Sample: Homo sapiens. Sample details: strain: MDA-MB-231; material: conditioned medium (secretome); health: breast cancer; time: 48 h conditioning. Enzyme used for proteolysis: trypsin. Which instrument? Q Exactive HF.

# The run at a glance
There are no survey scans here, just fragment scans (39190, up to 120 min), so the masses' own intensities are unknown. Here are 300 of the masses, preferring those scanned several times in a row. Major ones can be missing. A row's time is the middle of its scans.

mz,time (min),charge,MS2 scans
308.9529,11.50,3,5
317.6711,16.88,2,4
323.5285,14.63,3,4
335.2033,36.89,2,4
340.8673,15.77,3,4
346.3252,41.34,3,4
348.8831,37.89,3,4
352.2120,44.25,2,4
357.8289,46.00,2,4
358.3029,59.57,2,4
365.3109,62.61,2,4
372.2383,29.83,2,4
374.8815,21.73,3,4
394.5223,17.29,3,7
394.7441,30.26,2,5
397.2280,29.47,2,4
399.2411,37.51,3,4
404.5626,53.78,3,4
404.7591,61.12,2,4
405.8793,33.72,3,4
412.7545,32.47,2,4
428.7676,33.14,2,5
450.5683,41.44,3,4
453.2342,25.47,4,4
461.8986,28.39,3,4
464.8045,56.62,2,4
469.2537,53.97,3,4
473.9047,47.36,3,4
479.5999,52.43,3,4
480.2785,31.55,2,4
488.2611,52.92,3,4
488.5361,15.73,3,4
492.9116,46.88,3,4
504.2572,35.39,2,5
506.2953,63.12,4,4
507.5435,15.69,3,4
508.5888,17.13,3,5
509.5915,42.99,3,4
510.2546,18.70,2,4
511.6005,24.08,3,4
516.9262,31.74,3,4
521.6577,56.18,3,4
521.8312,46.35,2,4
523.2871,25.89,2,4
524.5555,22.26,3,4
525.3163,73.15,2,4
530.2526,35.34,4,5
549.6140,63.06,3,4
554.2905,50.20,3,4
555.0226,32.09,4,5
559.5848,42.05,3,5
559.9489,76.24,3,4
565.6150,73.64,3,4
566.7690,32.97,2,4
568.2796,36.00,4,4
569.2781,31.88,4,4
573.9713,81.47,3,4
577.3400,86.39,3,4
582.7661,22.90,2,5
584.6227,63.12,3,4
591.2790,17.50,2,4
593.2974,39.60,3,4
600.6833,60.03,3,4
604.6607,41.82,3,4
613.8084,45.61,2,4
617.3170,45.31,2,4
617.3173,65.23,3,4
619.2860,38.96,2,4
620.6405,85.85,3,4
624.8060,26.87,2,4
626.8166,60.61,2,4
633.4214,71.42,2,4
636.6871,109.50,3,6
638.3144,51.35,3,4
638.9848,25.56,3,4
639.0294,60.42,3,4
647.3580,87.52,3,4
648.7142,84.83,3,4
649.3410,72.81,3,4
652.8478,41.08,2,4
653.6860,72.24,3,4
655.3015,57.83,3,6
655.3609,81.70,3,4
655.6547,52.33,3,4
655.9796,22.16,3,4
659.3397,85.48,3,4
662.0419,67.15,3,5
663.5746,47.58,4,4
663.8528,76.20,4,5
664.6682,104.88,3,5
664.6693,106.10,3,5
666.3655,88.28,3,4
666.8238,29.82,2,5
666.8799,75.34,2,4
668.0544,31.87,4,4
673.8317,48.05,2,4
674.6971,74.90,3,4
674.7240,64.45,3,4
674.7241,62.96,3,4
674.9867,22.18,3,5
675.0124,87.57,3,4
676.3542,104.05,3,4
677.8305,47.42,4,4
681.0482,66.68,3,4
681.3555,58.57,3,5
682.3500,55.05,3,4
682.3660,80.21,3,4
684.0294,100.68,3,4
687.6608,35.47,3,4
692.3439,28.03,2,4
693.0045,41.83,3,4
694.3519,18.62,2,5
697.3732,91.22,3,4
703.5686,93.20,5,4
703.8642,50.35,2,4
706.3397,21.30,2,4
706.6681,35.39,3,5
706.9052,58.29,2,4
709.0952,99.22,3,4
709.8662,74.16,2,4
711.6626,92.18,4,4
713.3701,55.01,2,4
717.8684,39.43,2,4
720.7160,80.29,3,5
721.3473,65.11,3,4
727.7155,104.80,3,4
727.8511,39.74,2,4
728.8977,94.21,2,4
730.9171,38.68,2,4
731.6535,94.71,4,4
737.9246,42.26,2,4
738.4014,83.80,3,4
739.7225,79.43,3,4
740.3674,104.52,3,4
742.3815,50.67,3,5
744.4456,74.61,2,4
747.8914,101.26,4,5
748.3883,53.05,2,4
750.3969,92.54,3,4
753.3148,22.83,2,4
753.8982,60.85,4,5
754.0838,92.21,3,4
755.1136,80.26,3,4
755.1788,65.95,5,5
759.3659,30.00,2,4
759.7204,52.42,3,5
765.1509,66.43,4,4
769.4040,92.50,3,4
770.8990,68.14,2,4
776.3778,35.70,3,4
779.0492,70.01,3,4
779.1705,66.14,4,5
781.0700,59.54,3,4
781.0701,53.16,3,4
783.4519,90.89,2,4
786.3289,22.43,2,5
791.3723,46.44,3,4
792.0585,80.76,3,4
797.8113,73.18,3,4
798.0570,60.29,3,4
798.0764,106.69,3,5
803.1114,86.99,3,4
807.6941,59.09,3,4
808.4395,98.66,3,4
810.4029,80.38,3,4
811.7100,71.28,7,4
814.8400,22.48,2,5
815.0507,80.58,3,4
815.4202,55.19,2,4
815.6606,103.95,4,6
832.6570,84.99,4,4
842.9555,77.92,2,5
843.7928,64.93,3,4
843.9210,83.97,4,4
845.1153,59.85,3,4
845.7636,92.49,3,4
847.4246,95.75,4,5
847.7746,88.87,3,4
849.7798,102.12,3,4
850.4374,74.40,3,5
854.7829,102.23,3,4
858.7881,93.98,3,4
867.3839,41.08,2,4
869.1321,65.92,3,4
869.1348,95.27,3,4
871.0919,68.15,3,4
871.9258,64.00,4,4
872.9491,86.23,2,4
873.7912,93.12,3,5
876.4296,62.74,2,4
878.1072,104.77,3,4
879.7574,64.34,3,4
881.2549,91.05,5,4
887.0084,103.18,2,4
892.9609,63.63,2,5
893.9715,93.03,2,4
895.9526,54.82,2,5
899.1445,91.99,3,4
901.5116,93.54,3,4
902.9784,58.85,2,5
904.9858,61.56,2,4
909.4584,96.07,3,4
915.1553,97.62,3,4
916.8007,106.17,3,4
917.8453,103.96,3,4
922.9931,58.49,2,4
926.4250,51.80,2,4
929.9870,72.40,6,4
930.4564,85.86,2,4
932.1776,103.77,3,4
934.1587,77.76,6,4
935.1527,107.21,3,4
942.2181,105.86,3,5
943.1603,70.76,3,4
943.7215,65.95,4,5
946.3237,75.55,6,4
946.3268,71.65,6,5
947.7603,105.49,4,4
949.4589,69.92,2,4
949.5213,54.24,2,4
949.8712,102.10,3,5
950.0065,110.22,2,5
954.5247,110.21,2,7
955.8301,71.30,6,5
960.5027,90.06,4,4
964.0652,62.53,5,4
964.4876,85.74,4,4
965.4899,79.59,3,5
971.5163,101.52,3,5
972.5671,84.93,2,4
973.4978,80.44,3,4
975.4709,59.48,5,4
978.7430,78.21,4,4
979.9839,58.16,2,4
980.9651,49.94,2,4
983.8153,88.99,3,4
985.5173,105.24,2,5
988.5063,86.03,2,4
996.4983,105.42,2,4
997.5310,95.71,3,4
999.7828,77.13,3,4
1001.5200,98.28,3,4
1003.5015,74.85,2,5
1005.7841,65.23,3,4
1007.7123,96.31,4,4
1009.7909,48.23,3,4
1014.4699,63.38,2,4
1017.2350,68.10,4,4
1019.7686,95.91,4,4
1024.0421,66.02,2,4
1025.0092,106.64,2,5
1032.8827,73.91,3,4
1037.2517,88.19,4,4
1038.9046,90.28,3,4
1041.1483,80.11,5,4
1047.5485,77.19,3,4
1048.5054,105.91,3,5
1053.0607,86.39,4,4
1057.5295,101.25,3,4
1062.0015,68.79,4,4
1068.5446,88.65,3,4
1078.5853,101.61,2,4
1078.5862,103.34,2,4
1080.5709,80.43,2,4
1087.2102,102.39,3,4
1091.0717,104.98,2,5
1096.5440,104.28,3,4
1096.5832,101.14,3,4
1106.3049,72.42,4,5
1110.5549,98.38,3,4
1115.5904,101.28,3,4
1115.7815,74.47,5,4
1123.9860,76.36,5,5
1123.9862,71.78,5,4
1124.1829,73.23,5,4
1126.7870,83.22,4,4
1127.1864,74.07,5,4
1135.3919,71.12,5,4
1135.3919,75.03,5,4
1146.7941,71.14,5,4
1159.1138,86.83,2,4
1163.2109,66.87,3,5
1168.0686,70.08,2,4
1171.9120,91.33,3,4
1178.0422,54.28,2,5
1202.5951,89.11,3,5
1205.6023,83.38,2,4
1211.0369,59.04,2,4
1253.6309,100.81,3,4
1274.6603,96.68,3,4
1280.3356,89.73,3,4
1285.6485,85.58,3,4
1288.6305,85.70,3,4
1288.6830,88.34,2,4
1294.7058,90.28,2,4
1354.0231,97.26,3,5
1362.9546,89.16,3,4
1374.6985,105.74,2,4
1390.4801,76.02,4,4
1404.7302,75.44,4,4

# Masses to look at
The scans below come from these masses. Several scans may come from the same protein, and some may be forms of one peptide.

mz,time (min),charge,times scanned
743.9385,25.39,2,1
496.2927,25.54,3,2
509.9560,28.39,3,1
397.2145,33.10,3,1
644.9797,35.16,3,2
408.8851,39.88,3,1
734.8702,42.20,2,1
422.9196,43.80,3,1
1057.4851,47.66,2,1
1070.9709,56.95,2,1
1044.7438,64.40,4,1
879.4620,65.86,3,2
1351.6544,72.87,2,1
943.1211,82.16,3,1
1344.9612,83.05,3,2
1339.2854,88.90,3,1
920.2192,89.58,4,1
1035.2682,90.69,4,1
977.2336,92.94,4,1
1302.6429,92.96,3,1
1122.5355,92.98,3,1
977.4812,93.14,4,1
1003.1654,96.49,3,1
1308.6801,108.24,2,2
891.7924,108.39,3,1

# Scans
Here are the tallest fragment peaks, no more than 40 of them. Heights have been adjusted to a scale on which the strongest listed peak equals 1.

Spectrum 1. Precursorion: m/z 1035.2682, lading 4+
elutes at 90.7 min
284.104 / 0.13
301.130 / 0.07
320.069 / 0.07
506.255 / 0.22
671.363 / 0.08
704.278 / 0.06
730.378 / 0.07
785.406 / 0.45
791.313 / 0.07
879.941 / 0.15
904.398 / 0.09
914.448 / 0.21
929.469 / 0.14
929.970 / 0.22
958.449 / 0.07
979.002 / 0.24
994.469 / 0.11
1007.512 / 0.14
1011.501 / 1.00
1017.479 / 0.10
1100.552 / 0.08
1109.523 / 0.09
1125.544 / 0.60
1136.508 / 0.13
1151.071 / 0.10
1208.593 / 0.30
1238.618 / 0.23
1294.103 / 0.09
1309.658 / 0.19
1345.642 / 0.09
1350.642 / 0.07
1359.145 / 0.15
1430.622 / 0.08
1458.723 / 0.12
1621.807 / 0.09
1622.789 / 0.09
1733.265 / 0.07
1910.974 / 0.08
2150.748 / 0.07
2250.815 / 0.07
Call: GMQYSHSIITNLLYHVVGWTDWNLALNPEGGPNWVR
Match confidence: secure, 99%
Source protein: Lysosomal acid glucosylceramidase (GBA1, P04062)
What each peak is: [(671.363, "y5"), (785.406, "y7"), (914.448, "y8"), (1011.501, "y9"), (506.255, "y9^2"), (1125.544, "y10"), (1238.618, "y11"), (1309.658, "y12"), (704.278, "b6"), (791.313, "b7"), (904.398, "b8"), (1017.479, "b9"), (1345.642, "b12"), (1458.723, "b13"), (1621.807, "b14"), (879.941, "b15^2"), (929.469, "b16^2"), (979.002, "b17^2"), (1007.512, "b18^2"), (1100.552, "b19^2"), (1151.071, "b20^2"), (1208.593, "b21^2"), (994.469, "y9-NH3"), (301.130, "internal YH"), (929.970, "b16^2 M+1")]

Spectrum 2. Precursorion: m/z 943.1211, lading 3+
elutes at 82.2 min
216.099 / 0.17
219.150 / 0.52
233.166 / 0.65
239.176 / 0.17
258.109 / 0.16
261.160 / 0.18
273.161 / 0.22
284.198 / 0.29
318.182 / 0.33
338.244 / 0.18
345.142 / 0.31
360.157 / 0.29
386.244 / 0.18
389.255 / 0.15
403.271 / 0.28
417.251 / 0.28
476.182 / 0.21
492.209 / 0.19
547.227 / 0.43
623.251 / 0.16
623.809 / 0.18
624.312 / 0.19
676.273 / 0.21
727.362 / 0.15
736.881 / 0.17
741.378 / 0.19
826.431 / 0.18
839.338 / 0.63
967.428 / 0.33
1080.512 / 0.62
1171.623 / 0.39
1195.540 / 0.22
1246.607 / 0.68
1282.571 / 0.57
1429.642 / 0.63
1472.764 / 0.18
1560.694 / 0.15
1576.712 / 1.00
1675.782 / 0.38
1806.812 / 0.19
Call: LGLFVFSQEMVFFSDLKYEC[Carbamidomethyl]RDP
Match confidence: secure, 99%
Source protein: Thrombospondin-1 (THBS1, P07996)
What each peak is: [(547.227, "y4"), (676.273, "y5"), (839.338, "y6"), (967.428, "y7"), (1080.512, "y8"), (1195.540, "y9"), (1282.571, "y10"), (1429.642, "y11"), (1576.712, "y12"), (1675.782, "y13"), (1806.812, "y14"), (284.198, "b3"), (216.099, "internal SQ"), (233.166, "internal LF-CO"), (258.109, "internal QE"), (261.160, "internal LF"), (318.182, "internal GLF"), (345.142, "internal SQE"), (360.157, "internal EMV"), (417.251, "internal GLFV"), (476.182, "internal SQEM"), (492.209, "internal FSQE")]

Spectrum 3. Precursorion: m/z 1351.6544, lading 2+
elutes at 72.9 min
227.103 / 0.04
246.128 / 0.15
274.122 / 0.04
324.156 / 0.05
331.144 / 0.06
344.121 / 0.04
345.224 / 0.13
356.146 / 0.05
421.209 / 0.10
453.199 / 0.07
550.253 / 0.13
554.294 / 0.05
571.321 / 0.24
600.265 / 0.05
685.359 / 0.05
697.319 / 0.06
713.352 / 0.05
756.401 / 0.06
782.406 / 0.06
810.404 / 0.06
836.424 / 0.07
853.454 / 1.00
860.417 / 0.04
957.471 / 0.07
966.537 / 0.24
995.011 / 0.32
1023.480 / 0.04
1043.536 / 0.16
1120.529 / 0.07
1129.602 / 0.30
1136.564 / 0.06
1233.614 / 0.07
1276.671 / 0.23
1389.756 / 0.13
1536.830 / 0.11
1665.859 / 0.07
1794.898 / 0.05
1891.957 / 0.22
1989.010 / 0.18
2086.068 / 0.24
Call: C[Carbamidomethyl]LGN[Deamidated]GNPPPEEFLFYLPGQPEGIR
Match confidence: favoured, 75%
Other contenders: C[Carbamidomethyl]LGNGN[Deamidated]PPPEEFLFYLPGQPEGIR (outside chance, 15%)
Source protein: CD166 antigen (ALCAM, Q13740)
What each peak is under the best match: [(345.224, "y3"), (571.321, "y5"), (756.401, "y7"), (853.454, "y8"), (966.537, "y9"), (1129.602, "y10"), (1276.671, "y11"), (1389.756, "y12"), (1536.830, "y13"), (1665.859, "y14"), (1794.898, "y15"), (1891.957, "y16"), (1989.010, "y17"), (995.011, "y17^2"), (2086.068, "y18"), (1043.536, "y18^2"), (274.122, "b2"), (331.144, "b3"), (554.294, "y5-NH3"), (836.424, "y8-NH3"), (246.128, "a2"), (227.103, "internal PE"), (324.156, "internal PPE"), (344.121, "internal GN[Deamidated]GN"), (356.146, "internal PEE"), (421.209, "internal PPPE"), (453.199, "internal PPEE"), (550.253, "internal PPPEE"), (600.265, "internal PPEEF"), (697.319, "internal PPPEEF"), (713.352, "internal PPEEFL")]

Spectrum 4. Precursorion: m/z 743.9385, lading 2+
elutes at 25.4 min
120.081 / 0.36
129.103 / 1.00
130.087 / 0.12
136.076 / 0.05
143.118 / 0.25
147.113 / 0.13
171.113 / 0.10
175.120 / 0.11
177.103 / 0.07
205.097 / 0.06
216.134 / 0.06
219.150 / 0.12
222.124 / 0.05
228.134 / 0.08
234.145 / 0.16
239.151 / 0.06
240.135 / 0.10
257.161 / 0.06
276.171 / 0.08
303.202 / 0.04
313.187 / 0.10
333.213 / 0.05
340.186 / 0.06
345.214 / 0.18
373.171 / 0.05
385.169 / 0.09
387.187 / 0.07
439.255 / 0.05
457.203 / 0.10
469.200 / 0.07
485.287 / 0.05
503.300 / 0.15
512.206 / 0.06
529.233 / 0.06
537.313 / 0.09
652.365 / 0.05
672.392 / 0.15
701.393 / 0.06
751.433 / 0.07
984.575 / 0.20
Call: VFKQPSKPEIVSK
Match confidence: probable, 90%
Source protein: CD166 antigen (ALCAM, Q13740)
What each peak is: [(147.113, "y1"), (234.145, "y2"), (333.213, "y3"), (672.392, "y6"), (984.575, "y9"), (503.300, "b4"), (129.103, "y1-H2O"), (130.087, "y1-NH3"), (216.134, "y2-H2O"), (485.287, "b4-H2O"), (219.150, "a2"), (313.187, "internal PSK"), (340.186, "internal PEI"), (439.255, "internal PEIV"), (652.365, "internal PSKPEI"), (120.081, "Imm-F")]

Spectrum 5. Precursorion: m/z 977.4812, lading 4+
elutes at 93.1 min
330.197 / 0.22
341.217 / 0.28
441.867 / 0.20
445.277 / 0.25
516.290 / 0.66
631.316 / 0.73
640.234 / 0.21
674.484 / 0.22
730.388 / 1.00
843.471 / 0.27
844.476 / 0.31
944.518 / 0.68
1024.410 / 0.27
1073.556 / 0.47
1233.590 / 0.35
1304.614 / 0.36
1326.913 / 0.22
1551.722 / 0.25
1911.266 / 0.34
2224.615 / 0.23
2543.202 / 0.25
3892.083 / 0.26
Call: QFYTYTLLPAESFFHTVLEN[Deamidated]SLAC[Carbamidomethyl]ETLVDNNLR
Match confidence: uncertain, 50%
Other contenders: Q[Deamidated]FYTYTLLPAESFFHTVLENSLAC[Carbamidomethyl]ETLVDNNLR (outside chance, 20%); QFYTYTLLPAESFFHTVLENSLAC[Carbamidomethyl]ETLVDNNLR via the M+1 peak (outside chance, 20%)
Source protein: Xylosyltransferase 2 (XYLT2, Q9H1B5)
What each peak is under the best match: [(516.290, "y4"), (631.316, "y5"), (730.388, "y6"), (843.471, "y7"), (944.518, "y8"), (1073.556, "y9"), (1233.590, "y10")]

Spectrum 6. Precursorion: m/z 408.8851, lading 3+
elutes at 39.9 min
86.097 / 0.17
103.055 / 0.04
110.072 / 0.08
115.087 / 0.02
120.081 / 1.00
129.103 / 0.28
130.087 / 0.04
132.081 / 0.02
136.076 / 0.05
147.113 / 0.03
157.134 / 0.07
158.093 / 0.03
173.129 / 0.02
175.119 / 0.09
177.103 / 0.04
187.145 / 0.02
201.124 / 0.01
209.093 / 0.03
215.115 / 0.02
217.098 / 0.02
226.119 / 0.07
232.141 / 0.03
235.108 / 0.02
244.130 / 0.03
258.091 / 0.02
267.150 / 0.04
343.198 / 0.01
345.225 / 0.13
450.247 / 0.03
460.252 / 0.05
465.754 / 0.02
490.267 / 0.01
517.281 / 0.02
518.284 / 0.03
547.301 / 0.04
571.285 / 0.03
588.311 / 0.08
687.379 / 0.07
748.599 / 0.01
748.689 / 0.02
Call: FFDKVQDLGR
Match confidence: secure, 99%
Source protein: Adhesion G protein-coupled receptor E5 (ADGRE5, P48960) (or a close relative)
What each peak is: [(175.119, "y1"), (232.141, "y2"), (345.225, "y3"), (460.252, "y4"), (588.311, "y5"), (687.379, "y6"), (465.754, "y8^2"), (158.093, "y1-NH3"), (215.115, "y2-NH3"), (571.285, "y5-NH3"), (267.150, "a2"), (244.130, "internal DK"), (343.198, "internal DKV"), (490.267, "internal FDKV"), (86.097, "Imm-L/I"), (120.081, "Imm-F")]

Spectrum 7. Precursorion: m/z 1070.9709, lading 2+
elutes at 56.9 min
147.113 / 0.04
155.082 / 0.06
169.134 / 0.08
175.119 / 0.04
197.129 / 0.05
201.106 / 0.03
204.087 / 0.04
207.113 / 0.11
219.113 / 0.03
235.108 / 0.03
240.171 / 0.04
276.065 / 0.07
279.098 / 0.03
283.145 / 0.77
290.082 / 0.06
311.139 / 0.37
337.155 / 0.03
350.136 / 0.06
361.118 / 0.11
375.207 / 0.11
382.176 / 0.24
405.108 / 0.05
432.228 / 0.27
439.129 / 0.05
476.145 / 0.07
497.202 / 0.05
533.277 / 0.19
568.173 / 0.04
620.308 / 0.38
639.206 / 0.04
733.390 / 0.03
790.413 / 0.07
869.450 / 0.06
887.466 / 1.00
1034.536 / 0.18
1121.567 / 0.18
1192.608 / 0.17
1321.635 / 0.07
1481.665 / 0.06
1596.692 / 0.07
Call: YFAYDC[Carbamidomethyl]EASFPGISTGPMK
Match confidence: secure, 99%
Source protein: Laminin subunit beta-1 (LAMB1, P07942)
What each peak is: [(147.113, "y1"), (375.207, "y3"), (432.228, "y4"), (533.277, "y5"), (620.308, "y6"), (733.390, "y7"), (790.413, "y8"), (887.466, "y9"), (1034.536, "y10"), (1121.567, "y11"), (1192.608, "y12"), (1481.665, "y14"), (1596.692, "y15"), (311.139, "b2"), (382.176, "b3"), (869.450, "y9-H2O"), (283.145, "a2"), (155.082, "internal PG"), (207.113, "internal AY-CO"), (219.113, "internal FA"), (235.108, "internal AY"), (276.065, "internal DC[Carbamidomethyl]"), (279.098, "internal YD"), (290.082, "internal C[Carbamidomethyl]E"), (350.136, "internal AYD"), (361.118, "internal C[Carbamidomethyl]EA"), (405.108, "internal DC[Carbamidomethyl]E"), (439.129, "internal YDC[Carbamidomethyl]"), (476.145, "internal DC[Carbamidomethyl]EA"), (497.202, "internal FAYD"), (568.173, "internal YDC[Carbamidomethyl]E")]

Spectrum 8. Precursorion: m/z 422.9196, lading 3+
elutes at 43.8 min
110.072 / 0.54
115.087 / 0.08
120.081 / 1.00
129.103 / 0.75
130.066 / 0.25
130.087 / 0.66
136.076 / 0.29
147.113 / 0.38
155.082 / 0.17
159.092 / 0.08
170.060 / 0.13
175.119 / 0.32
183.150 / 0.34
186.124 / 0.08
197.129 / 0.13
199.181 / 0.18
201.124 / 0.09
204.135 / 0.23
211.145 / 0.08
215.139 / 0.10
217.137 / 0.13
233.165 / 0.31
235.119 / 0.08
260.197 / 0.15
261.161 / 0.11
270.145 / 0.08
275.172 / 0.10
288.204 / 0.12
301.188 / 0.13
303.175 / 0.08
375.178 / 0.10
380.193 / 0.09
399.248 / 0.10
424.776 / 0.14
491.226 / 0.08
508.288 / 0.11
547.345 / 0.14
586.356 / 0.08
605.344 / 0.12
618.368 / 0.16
Call: VQIEHISSLIK
Match confidence: favoured, 75%
Other contenders: something unlisted (outside chance, 25%)
Source protein: 26S proteasome non-ATPase regulatory subunit 11 (PSMD11, O00231), if the peptide is right
What each peak is: [(147.113, "y1"), (260.197, "y2"), (547.345, "y5"), (399.248, "y7^2"), (129.103, "y1-H2O"), (130.087, "y1-NH3"), (380.193, "internal IEH"), (110.072, "Imm-H")]

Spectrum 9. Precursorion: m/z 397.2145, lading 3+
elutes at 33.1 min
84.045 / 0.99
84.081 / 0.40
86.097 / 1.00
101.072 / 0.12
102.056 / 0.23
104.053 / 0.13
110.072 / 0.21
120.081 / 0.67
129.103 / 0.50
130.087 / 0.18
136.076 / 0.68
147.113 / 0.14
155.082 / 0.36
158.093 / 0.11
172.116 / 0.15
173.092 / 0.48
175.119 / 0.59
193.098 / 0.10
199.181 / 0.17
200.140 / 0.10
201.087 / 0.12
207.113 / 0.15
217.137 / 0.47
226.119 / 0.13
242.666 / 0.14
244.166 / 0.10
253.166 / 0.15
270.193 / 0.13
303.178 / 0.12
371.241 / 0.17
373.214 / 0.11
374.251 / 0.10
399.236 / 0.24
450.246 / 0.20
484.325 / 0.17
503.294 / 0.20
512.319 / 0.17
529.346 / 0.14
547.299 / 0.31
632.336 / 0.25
Call: AEMLLEEAKR
Match confidence: secure, 99%
Source protein: Laminin subunit beta-1 (LAMB1, P07942)
What each peak is: [(175.119, "y1"), (374.251, "y3"), (503.294, "y4"), (632.336, "y5"), (373.214, "y6^2"), (201.087, "b2"), (158.093, "y1-NH3"), (173.092, "a2"), (84.045, "Imm-E-H2O"), (84.081, "Imm-K-NH3"), (86.097, "Imm-L/I"), (102.056, "Imm-E"), (104.053, "Imm-M")]

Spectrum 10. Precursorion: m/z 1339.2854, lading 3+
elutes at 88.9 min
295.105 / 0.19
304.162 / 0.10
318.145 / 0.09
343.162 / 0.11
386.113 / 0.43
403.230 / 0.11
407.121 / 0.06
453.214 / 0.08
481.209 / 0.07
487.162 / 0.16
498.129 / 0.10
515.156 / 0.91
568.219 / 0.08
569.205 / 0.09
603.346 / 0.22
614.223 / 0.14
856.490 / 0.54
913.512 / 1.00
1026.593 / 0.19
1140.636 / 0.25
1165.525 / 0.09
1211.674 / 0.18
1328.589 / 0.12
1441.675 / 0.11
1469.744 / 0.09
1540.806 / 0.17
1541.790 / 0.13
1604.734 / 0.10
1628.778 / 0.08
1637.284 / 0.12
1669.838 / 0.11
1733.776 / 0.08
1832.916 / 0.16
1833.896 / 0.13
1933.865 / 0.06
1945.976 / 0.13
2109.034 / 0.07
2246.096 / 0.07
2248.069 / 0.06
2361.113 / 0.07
Call: [Gln->pyro-Glu]-QC[Carbamidomethyl]NEVEPGYYFATLDHYLYEAEEANLGPGVSIVER
Match confidence: secure, 99%
Source protein: Laminin subunit beta-1 (LAMB1, P07942)
What each peak is: [(304.162, "y2"), (403.230, "y3"), (603.346, "y5"), (856.490, "y8"), (913.512, "y9"), (1026.593, "y10"), (1140.636, "y11"), (1211.674, "y12"), (1469.744, "y14"), (1540.806, "y15"), (1669.838, "y16"), (1832.916, "y17"), (1945.976, "y18"), (2109.034, "y19"), (2246.096, "y20"), (2361.113, "y21"), (1637.284, "y29^2"), (386.113, "b3"), (515.156, "b4"), (614.223, "b5"), (1628.778, "y29-NH3^2"), (498.129, "b4-NH3"), (487.162, "a4"), (318.145, "internal PGY"), (343.162, "internal NEV"), (481.209, "internal PGYY")]

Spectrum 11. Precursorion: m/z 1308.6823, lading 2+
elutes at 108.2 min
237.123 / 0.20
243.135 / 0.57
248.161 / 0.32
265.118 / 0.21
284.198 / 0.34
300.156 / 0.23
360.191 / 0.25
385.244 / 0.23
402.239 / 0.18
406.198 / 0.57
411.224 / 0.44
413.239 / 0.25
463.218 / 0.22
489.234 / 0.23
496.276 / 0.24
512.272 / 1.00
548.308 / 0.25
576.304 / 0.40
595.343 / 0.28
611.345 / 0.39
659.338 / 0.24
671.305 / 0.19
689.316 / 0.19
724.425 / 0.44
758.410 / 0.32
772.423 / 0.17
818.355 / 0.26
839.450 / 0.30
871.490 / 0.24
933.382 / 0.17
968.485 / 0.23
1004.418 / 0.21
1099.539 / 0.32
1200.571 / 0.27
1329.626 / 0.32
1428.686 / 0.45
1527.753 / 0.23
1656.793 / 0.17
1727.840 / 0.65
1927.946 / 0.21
Call: GILEYLTVAEVVETMEDLVTYTK
Match confidence: secure, 99%
Source protein: Vinculin (VCL, P18206)
What each peak is: [(248.161, "y2"), (411.224, "y3"), (512.272, "y4"), (611.345, "y5"), (724.425, "y6"), (839.450, "y7"), (968.485, "y8"), (1099.539, "y9"), (1200.571, "y10"), (1329.626, "y11"), (1428.686, "y12"), (1527.753, "y13"), (1656.793, "y14"), (1727.840, "y15"), (1927.946, "y17"), (284.198, "b3"), (413.239, "b4"), (576.304, "b5"), (772.423, "b7-H2O"), (871.490, "b8-H2O"), (385.244, "a4"), (548.308, "a5"), (237.123, "internal TY-CO"), (243.135, "internal LE"), (265.118, "internal TY"), (300.156, "internal VAE"), (406.198, "internal LEY")]

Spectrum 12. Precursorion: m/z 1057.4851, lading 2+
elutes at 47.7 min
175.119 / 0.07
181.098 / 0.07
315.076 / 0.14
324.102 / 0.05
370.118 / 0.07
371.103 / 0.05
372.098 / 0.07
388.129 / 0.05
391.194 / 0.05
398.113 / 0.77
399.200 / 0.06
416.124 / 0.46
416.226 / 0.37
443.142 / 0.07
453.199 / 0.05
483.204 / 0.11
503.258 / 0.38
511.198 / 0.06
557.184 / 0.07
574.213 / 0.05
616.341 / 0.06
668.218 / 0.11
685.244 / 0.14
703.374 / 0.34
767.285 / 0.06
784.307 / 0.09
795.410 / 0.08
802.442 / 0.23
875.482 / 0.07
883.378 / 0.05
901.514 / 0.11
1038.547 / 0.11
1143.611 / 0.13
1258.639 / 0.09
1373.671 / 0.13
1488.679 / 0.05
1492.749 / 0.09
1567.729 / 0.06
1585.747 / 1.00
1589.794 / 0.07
Call: C[Pyro-carbamidomethyl]GNTIPDDDNQVVSLSPGSR
Match confidence: favoured, 70%
Other contenders: something unlisted (outside chance, 30%)
Source protein: Laminin subunit beta-1 (LAMB1, P07942), if the peptide is right
What each peak is: [(175.119, "y1"), (416.226, "y4"), (503.258, "y5"), (616.341, "y6"), (703.374, "y7"), (802.442, "y8"), (901.514, "y9"), (1143.611, "y11"), (1258.639, "y12"), (1373.671, "y13"), (1585.747, "y15"), (315.076, "b3"), (416.124, "b4"), (399.200, "y4-NH3"), (1567.729, "y15-H2O"), (398.113, "b4-H2O"), (511.198, "b5-H2O"), (388.129, "a4"), (443.142, "internal PDDD"), (557.184, "internal PDDDN"), (685.244, "internal PDDDNQ")]

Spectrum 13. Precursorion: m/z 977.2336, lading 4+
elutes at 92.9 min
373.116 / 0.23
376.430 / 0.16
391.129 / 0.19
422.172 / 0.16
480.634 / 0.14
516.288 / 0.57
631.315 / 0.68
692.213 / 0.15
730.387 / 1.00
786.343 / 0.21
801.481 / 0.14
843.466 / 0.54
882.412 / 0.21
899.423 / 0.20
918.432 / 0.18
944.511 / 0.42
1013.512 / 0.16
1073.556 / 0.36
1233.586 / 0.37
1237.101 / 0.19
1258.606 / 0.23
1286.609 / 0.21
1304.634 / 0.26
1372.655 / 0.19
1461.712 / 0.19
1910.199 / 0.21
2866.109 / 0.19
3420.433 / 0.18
Call: QFYTYTLLPAESFFHTVLENSLAC[Carbamidomethyl]ETLVDNNLR
Match confidence: probable, 90%
Source protein: Xylosyltransferase 2 (XYLT2, Q9H1B5)
What each peak is: [(516.288, "y4"), (631.315, "y5"), (730.387, "y6"), (843.466, "y7"), (944.511, "y8"), (1073.556, "y9"), (1233.586, "y10"), (1304.634, "y11"), (1286.609, "y11-H2O"), (422.172, "b3-NH3"), (786.343, "b6-H2O"), (899.423, "b7-H2O"), (373.116, "internal C[Carbamidomethyl]ET-H2O"), (391.129, "internal C[Carbamidomethyl]ET")]

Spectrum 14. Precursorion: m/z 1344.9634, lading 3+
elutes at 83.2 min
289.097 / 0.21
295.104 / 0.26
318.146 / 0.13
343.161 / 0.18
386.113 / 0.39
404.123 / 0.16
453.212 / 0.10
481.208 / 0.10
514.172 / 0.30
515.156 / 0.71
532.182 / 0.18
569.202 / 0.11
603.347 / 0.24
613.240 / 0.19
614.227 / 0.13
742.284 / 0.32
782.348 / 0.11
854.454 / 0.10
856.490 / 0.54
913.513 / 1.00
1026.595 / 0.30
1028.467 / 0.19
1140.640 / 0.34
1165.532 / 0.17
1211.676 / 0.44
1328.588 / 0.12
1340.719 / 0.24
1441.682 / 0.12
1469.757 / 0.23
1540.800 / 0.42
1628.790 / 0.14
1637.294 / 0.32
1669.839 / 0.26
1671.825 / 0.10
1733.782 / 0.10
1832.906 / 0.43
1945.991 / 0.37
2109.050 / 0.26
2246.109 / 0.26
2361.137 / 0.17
Against scan 10, the neutral mass is about 17.03 Da heavier. Shared peaks include scan 10's y15, y16, y17, y18, y19, y20, y21 and y29^2. Moved by the same mass: scan 10's b4 to 532.182.
Call: QC[Carbamidomethyl]NEVEPGYYFATLDHYLYEAEEANLGPGVSIVER
Match confidence: secure, 99%
Source protein: Laminin subunit beta-1 (LAMB1, P07942)
What each peak is: [(603.347, "y5"), (856.490, "y8"), (913.513, "y9"), (1026.595, "y10"), (1140.640, "y11"), (1211.676, "y12"), (1340.719, "y13"), (1469.757, "y14"), (1540.800, "y15"), (1669.839, "y16"), (1832.906, "y17"), (1945.991, "y18"), (2109.050, "y19"), (2246.109, "y20"), (2361.137, "y21"), (1637.294, "y29^2"), (289.097, "b2"), (532.182, "b4"), (1628.790, "y29-NH3^2"), (386.113, "b3-NH3"), (514.172, "b4-H2O"), (515.156, "b4-NH3"), (613.240, "b5-H2O"), (614.227, "b5-NH3"), (742.284, "b6-H2O"), (318.146, "internal PGY"), (343.161, "internal NEV"), (404.123, "internal C[Carbamidomethyl]NE"), (481.208, "internal PGYY")]

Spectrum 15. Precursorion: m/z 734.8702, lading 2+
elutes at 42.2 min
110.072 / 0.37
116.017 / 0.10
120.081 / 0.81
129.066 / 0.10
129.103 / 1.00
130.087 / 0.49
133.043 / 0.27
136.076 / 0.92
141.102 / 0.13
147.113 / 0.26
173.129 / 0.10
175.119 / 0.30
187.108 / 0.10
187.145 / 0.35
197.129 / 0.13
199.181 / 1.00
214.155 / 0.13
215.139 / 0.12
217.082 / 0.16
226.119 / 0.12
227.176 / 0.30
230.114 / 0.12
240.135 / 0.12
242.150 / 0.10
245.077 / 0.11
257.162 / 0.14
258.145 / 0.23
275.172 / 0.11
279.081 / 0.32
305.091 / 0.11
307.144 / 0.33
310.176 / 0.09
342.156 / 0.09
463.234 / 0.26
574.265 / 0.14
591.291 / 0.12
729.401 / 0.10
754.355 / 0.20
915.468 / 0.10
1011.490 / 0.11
Call: LLAC[Carbamidomethyl]GSLYQGVC[Carbamidomethyl]K
Match confidence: secure, 99%
Source protein: Plexin-A2 (PLXNA2, O75051)
What each peak is: [(147.113, "y1"), (307.144, "y2"), (463.234, "y4"), (591.291, "y5"), (754.355, "y6"), (1011.490, "y9"), (227.176, "b2"), (129.103, "y1-H2O"), (130.087, "y1-NH3"), (574.265, "y5-NH3"), (199.181, "a2"), (240.135, "internal GSL-H2O"), (258.145, "internal GSL"), (305.091, "internal C[Carbamidomethyl]GS"), (133.043, "Imm-C(cam)"), (136.076, "Imm-Y")]

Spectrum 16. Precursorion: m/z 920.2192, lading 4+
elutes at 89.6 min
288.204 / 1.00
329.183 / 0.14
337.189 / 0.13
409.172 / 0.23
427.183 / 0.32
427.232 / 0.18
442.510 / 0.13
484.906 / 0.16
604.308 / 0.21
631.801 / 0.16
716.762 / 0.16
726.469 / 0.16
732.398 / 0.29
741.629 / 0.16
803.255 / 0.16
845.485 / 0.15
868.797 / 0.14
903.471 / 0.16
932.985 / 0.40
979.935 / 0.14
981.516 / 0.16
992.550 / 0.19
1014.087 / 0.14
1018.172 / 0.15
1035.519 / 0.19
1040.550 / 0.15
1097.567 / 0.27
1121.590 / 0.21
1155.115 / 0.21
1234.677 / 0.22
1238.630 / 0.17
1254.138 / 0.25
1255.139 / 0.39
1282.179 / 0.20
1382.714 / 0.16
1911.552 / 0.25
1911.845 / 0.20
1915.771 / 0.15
Call: ELDSLQTEAESLDNTVKELAEQLEFIKNSDIR
Match confidence: uncertain, 60%
Other contenders: something unlisted (uncertain, 40%)
Source protein: Laminin subunit beta-1 (LAMB1, P07942), if the peptide is right
What each peak is: [(288.204, "y2"), (604.308, "y5"), (732.398, "y6"), (845.485, "y7"), (992.550, "y8"), (1121.590, "y9"), (1234.677, "y10"), (427.183, "b4-H2O"), (329.183, "internal SLQ")]

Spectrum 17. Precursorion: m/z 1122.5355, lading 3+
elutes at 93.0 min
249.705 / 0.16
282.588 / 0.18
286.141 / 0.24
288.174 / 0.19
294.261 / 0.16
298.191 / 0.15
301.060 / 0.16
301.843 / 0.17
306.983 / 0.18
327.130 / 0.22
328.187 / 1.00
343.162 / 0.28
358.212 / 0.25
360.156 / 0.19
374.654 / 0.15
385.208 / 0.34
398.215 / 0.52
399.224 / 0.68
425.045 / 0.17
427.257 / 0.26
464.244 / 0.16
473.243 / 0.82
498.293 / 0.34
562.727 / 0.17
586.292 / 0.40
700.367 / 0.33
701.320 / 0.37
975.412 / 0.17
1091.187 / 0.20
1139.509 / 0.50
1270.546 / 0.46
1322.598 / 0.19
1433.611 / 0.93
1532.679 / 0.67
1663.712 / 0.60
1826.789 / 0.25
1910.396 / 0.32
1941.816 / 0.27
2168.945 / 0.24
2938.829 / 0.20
Call: VDIVAINDPFIDLNYMVYMFQYDSTH[Carbamidomethyl]GK
Match confidence: uncertain, 40%
Other contenders: something unlisted (uncertain, 60%)
Source protein: Glyceraldehyde-3-phosphate dehydrogenase (GAPDH, P04406), if the peptide is right
What each peak is: [(398.215, "y3"), (586.292, "y5"), (701.320, "y6"), (1139.509, "y9"), (1270.546, "y10"), (1433.611, "y11"), (1532.679, "y12"), (1663.712, "y13"), (1826.789, "y14"), (2168.945, "y17"), (328.187, "b3"), (427.257, "b4"), (498.293, "b5"), (975.412, "y8-NH3"), (327.130, "internal NDP"), (343.162, "internal IND"), (358.212, "internal PFI"), (360.156, "internal DPF"), (399.224, "internal DIVA"), (700.367, "internal PFIDLN")]

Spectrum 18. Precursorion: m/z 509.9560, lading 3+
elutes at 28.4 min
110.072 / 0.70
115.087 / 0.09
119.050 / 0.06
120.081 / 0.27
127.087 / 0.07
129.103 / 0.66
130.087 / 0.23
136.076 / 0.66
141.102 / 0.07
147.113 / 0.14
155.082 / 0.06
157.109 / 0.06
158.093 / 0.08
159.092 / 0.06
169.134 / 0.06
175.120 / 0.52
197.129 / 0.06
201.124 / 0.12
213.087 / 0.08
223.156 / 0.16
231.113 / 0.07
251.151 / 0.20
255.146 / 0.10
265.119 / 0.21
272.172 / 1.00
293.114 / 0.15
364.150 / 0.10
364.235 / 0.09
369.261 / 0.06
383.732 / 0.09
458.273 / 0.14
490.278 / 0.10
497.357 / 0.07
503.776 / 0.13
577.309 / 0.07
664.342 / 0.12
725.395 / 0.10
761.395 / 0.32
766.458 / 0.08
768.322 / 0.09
Call: RLVKGPDPSSPAFR via the M+1 peak
Match confidence: secure, 99%
Source protein: Thrombospondin-1 (THBS1, P07996)
What each peak is: [(175.120, "y1"), (490.278, "y4"), (577.309, "y5"), (664.342, "y6"), (761.395, "y7"), (369.261, "b3"), (497.357, "b4"), (766.458, "b7"), (383.732, "b7^2"), (157.109, "y1-H2O"), (158.093, "y1-NH3"), (127.087, "b2-NH3^2"), (120.081, "Imm-F")]

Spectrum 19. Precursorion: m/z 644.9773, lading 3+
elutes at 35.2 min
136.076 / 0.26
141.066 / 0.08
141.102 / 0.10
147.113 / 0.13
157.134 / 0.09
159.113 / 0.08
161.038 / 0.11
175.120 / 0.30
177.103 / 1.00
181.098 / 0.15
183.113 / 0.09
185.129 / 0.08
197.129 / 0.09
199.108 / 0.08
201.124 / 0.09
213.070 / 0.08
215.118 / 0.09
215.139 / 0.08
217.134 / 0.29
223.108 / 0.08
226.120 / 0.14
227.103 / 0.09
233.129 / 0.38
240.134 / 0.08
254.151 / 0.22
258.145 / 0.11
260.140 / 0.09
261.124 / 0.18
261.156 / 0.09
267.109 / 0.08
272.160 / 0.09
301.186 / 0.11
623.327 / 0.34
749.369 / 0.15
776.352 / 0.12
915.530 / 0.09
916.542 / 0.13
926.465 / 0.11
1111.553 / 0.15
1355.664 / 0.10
Call: [Carbamidomethyl]-FTGSQPFGQGVEHATANK
Match confidence: uncertain, 40%
Other contenders: something unlisted (uncertain, 60%)
Source protein: Thrombospondin-1 (THBS1, P07996), if the peptide is right
What each peak is: [(147.113, "y1"), (261.156, "y2"), (926.465, "y9"), (1111.553, "y11"), (1355.664, "y13"), (623.327, "y6-H2O"), (177.103, "a1")]

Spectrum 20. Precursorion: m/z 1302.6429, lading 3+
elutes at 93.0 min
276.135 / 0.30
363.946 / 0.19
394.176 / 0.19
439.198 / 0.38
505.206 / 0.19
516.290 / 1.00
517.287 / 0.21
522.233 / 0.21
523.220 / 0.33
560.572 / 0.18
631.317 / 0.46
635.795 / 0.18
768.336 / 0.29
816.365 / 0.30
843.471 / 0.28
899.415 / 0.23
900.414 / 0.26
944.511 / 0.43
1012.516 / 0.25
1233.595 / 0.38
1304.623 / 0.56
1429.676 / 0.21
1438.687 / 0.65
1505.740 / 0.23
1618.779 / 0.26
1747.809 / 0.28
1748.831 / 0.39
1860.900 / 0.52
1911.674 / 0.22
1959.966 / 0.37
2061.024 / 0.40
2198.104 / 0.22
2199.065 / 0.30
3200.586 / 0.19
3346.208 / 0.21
Same neutral mass as scan 13, at another charge and at about the same time. Recurring here: scan 13's y4, y5, y7, y8, y10 and y11.
Call: QFYTYTLLPAESFFHTVLENSLAC[Carbamidomethyl]ETLVDNNLR
Match confidence: probable, 90%
Source protein: Xylosyltransferase 2 (XYLT2, Q9H1B5)
What each peak is: [(516.290, "y4"), (631.317, "y5"), (843.471, "y7"), (944.511, "y8"), (1233.595, "y10"), (1304.623, "y11"), (1618.779, "y14"), (1747.809, "y15"), (1860.900, "y16"), (1959.966, "y17"), (2061.024, "y18"), (2198.104, "y19"), (1438.687, "y25^2"), (276.135, "b2"), (439.198, "b3"), (1429.676, "y25-H2O^2"), (522.233, "b4-H2O"), (523.220, "b4-NH3"), (899.415, "b7-H2O"), (900.414, "b7-NH3"), (1012.516, "b8-H2O")]

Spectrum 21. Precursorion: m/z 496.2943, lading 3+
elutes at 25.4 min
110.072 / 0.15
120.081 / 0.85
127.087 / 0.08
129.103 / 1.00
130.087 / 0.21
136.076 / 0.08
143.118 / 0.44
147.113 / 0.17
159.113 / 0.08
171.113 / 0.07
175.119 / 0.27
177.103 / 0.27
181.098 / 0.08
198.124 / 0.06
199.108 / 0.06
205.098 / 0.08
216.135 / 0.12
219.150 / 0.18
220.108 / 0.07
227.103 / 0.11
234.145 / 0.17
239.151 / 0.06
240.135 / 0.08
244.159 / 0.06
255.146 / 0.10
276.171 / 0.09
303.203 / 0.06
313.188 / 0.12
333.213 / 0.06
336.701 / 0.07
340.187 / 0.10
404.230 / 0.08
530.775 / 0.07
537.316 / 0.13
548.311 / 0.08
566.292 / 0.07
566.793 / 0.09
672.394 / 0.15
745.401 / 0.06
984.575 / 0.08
Same neutral mass as scan 4, in a different charge state and at about the same time. Recurring here: scan 4's y1, y2, y3, y6 and y9.
Call: VFKQPSKPEIVSK
Match confidence: probable, 90%
Source protein: CD166 antigen (ALCAM, Q13740)
What each peak is: [(147.113, "y1"), (234.145, "y2"), (333.213, "y3"), (672.394, "y6"), (336.701, "y6^2"), (984.575, "y9"), (129.103, "y1-H2O"), (130.087, "y1-NH3"), (216.135, "y2-H2O"), (548.311, "y10-NH3^2"), (219.150, "a2"), (313.188, "internal PSK"), (340.187, "internal PEI"), (404.230, "internal FKQ"), (120.081, "Imm-F")]

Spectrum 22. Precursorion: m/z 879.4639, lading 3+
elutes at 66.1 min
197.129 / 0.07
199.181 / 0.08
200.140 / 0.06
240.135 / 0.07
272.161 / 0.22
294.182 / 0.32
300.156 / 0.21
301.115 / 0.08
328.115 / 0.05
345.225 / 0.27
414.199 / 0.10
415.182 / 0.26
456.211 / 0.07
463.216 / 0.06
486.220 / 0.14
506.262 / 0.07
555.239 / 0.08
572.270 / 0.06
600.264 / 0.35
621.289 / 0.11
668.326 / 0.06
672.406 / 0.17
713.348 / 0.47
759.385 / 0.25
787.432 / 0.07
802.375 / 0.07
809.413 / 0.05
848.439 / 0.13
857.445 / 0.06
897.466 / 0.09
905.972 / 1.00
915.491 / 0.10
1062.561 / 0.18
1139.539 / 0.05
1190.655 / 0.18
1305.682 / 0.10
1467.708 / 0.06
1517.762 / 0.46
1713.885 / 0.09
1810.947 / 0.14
Call: [Carbamidomethyl]-IEDANLIPPVPDDKFQDLVDAVR
Match confidence: favoured, 75%
Other contenders: something unlisted (outside chance, 25%)
Source protein: Thrombospondin-1 (THBS1, P07996), if the peptide is right
What each peak is: [(345.225, "y3"), (672.406, "y6"), (787.432, "y7"), (915.491, "y8"), (1062.561, "y9"), (1190.655, "y10"), (1305.682, "y11"), (1517.762, "y13"), (759.385, "y13^2"), (1713.885, "y15"), (857.445, "y15^2"), (1810.947, "y16"), (905.972, "y16^2"), (300.156, "b2"), (415.182, "b3"), (486.220, "b4"), (600.264, "b5"), (713.348, "b6"), (848.439, "y15-H2O^2"), (809.413, "b7-NH3"), (272.161, "a2"), (572.270, "a5"), (197.129, "internal PV"), (294.182, "internal PPV"), (301.115, "internal DAN"), (328.115, "internal PDD"), (414.199, "internal DANL"), (456.211, "internal PDDK"), (506.262, "internal PPVPD"), (621.289, "internal PPVPDD")]

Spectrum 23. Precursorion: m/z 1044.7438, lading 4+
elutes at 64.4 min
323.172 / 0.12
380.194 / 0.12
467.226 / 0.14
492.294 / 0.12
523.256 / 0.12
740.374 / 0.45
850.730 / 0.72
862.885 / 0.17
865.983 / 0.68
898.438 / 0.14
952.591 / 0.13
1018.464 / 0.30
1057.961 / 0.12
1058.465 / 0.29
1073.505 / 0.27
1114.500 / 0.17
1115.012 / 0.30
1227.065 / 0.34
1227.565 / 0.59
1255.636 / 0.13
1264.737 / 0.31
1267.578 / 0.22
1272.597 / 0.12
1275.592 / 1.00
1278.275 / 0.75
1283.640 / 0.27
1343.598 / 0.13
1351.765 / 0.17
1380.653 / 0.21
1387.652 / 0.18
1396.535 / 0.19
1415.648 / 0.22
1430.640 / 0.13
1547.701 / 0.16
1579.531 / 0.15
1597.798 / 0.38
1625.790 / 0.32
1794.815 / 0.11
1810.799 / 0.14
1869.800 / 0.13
Call: ENVPENSRPATGYPLPPQIFNESQYRGDYDAFFEAR via the M+1 peak
Match confidence: favoured, 75%
Other contenders: EN[Deamidated]VPENSRPATGYPLPPQIFNESQYRGDYDAFFEAR (outside chance, 5%); something unlisted (outside chance, 20%)
Source protein: Adapter SH3BGRL (SH3BGRL, O75368)
What each peak is under the best match: [(740.374, "y6"), (1018.464, "y8"), (862.885, "y14^2"), (1057.961, "y17^2"), (1114.500, "y18^2"), (1227.065, "y20^2"), (1275.592, "y21^2"), (850.730, "y21^3"), (1380.653, "y23^2"), (1278.275, "y33^3"), (1415.648, "b13"), (1625.790, "b15"), (1267.578, "b33^3"), (1794.815, "y31-H2O^2"), (1387.652, "a13"), (1597.798, "a15"), (323.172, "internal PPQ"), (1058.465, "y17^2 M+1"), (1227.565, "y20^2 M+1")]

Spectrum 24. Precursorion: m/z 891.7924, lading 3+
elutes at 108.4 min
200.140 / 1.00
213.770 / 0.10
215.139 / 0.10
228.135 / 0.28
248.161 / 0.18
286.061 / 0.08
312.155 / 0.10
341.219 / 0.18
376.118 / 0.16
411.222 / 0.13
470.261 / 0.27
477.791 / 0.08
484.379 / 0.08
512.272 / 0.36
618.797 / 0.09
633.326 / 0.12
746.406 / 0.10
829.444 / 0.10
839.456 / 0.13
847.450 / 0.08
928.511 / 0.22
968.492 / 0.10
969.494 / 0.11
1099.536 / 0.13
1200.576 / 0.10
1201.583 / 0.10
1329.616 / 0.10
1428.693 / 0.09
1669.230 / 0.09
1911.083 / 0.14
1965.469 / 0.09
Compared with scan 11, the neutral mass is about 57.01 Da heavier. The peaks in common include that scan's y3, y4, y7, y8, y9, y10, y11 and y12.
Call: [Carbamidomethyl]-GILEYLTVAEVVETMEDLVTYTK
Match confidence: favoured, 70%
Other contenders: something unlisted (outside chance, 30%)
Source protein: Vinculin (VCL, P18206), if the peptide is right
What each peak is: [(248.161, "y2"), (411.222, "y3"), (512.272, "y4"), (839.456, "y7"), (968.492, "y8"), (1099.536, "y9"), (1200.576, "y10"), (1329.616, "y11"), (1428.693, "y12"), (228.135, "b2"), (341.219, "b3"), (470.261, "b4"), (633.326, "b5"), (746.406, "b6"), (847.450, "b7"), (829.444, "b7-H2O"), (928.511, "b8-H2O"), (200.140, "a2"), (215.139, "internal LT"), (376.118, "internal MED"), (969.494, "y8 M+1"), (1201.583, "y10 M+1")]

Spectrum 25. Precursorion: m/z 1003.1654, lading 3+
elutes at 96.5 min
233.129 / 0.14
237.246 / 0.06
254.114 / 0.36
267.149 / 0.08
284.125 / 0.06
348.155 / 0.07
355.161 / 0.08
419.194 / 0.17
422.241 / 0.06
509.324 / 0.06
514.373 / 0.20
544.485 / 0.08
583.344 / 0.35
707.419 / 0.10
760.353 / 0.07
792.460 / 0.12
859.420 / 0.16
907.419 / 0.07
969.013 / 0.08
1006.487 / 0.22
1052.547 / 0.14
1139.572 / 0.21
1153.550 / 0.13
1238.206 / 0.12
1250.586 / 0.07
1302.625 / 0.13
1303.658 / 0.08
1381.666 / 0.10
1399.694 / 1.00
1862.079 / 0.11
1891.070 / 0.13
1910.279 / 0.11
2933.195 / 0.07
Call: VPEGAYLEFFIDNIPYSMEYDILIR
Match confidence: probable, 90%
Source protein: Laminin subunit beta-1 (LAMB1, P07942)
What each peak is: [(514.373, "y4"), (792.460, "y6"), (1052.547, "y8"), (1139.572, "y9"), (1302.625, "y10"), (1399.694, "y11"), (859.420, "b8"), (1006.487, "b9"), (1153.550, "b10"), (1381.666, "b12"), (284.125, "internal PEG"), (348.155, "internal PYS"), (355.161, "internal PEGA")]

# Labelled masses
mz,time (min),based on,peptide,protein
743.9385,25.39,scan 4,VFKQPSKPEIVSK,ALCAM
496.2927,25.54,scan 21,VFKQPSKPEIVSK,ALCAM
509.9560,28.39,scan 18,RLVKGPDPSSPAFR via the M+1 peak,THBS1
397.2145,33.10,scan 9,AEMLLEEAKR,LAMB1
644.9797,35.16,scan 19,[Carbamidomethyl]-FTGSQPFGQGVEHATANK (only a guess),"THBS1, if the peptide is right"
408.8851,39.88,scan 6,FFDKVQDLGR,ADGRE5 (or a close relative)
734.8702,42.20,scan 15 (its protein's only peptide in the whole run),LLAC[Carbamidomethyl]GSLYQGVC[Carbamidomethyl]K,PLXNA2 (rests on one peptide)
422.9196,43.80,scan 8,VQIEHISSLIK (uncertain),"PSMD11, if the peptide is right"
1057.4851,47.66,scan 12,C[Pyro-carbamidomethyl]GNTIPDDDNQVVSLSPGSR (uncertain),"LAMB1, if the peptide is right"
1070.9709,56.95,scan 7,YFAYDC[Carbamidomethyl]EASFPGISTGPMK,LAMB1
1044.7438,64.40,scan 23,ENVPENSRPATGYPLPPQIFNESQYRGDYDAFFEAR via the M+1 peak (modification uncertain),SH3BGRL
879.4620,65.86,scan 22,[Carbamidomethyl]-IEDANLIPPVPDDKFQDLVDAVR (uncertain),"THBS1, if the peptide is right"
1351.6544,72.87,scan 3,C[Carbamidomethyl]LGN[Deamidated]GNPPPEEFLFYLPGQPEGIR (site uncertain),ALCAM
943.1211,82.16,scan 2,LGLFVFSQEMVFFSDLKYEC[Carbamidomethyl]RDP,THBS1
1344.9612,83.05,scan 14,QC[Carbamidomethyl]NEVEPGYYFATLDHYLYEAEEANLGPGVSIVER,LAMB1
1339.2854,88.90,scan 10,[Gln->pyro-Glu]-QC[Carbamidomethyl]NEVEPGYYFATLDHYLYEAEEANLGPGVSIVER,LAMB1
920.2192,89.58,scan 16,ELDSLQTEAESLDNTVKELAEQLEFIKNSDIR (uncertain),"LAMB1, if the peptide is right"
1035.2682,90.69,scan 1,GMQYSHSIITNLLYHVVGWTDWNLALNPEGGPNWVR,GBA1
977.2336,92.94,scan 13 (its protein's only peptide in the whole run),QFYTYTLLPAESFFHTVLENSLAC[Carbamidomethyl]ETLVDNNLR,XYLT2 (rests on one peptide)
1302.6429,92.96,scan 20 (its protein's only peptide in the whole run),QFYTYTLLPAESFFHTVLENSLAC[Carbamidomethyl]ETLVDNNLR,XYLT2 (rests on one peptide)
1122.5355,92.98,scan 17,VDIVAINDPFIDLNYMVYMFQYDSTH[Carbamidomethyl]GK (only a guess),"GAPDH, if the peptide is right"
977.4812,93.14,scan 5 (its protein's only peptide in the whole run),QFYTYTLLPAESFFHTVLEN[Deamidated]SLAC[Carbamidomethyl]ETLVDNNLR (uncertain),XYLT2 (rests on one peptide)
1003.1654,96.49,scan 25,VPEGAYLEFFIDNIPYSMEYDILIR,LAMB1
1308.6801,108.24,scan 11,GILEYLTVAEVVETMEDLVTYTK,VCL
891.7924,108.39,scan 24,[Carbamidomethyl]-GILEYLTVAEVVETMEDLVTYTK (uncertain),"VCL, if the peptide is right"

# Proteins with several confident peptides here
- Scans 2 and 18: 2 peptides of Thrombospondin-1 (THBS1, P07996). These scans cover residues 47-60 and 1148-1170 of its 1170 residues. Scans 19 and 22 may belong here too.
- Scans 3, 4 and 21: 2 peptides of CD166 antigen (ALCAM, Q13740). These scans cover residues 130-142 and 270-293 of its 583 residues.
- Scans 7, 9, 10, 14 and 25: 4 peptides of Laminin subunit beta-1 (LAMB1, P07942). These scans cover residues 165-183, 539-573, 591-615 and 1571-1580 of its 1786 residues. Scans 12 and 16 may belong here too.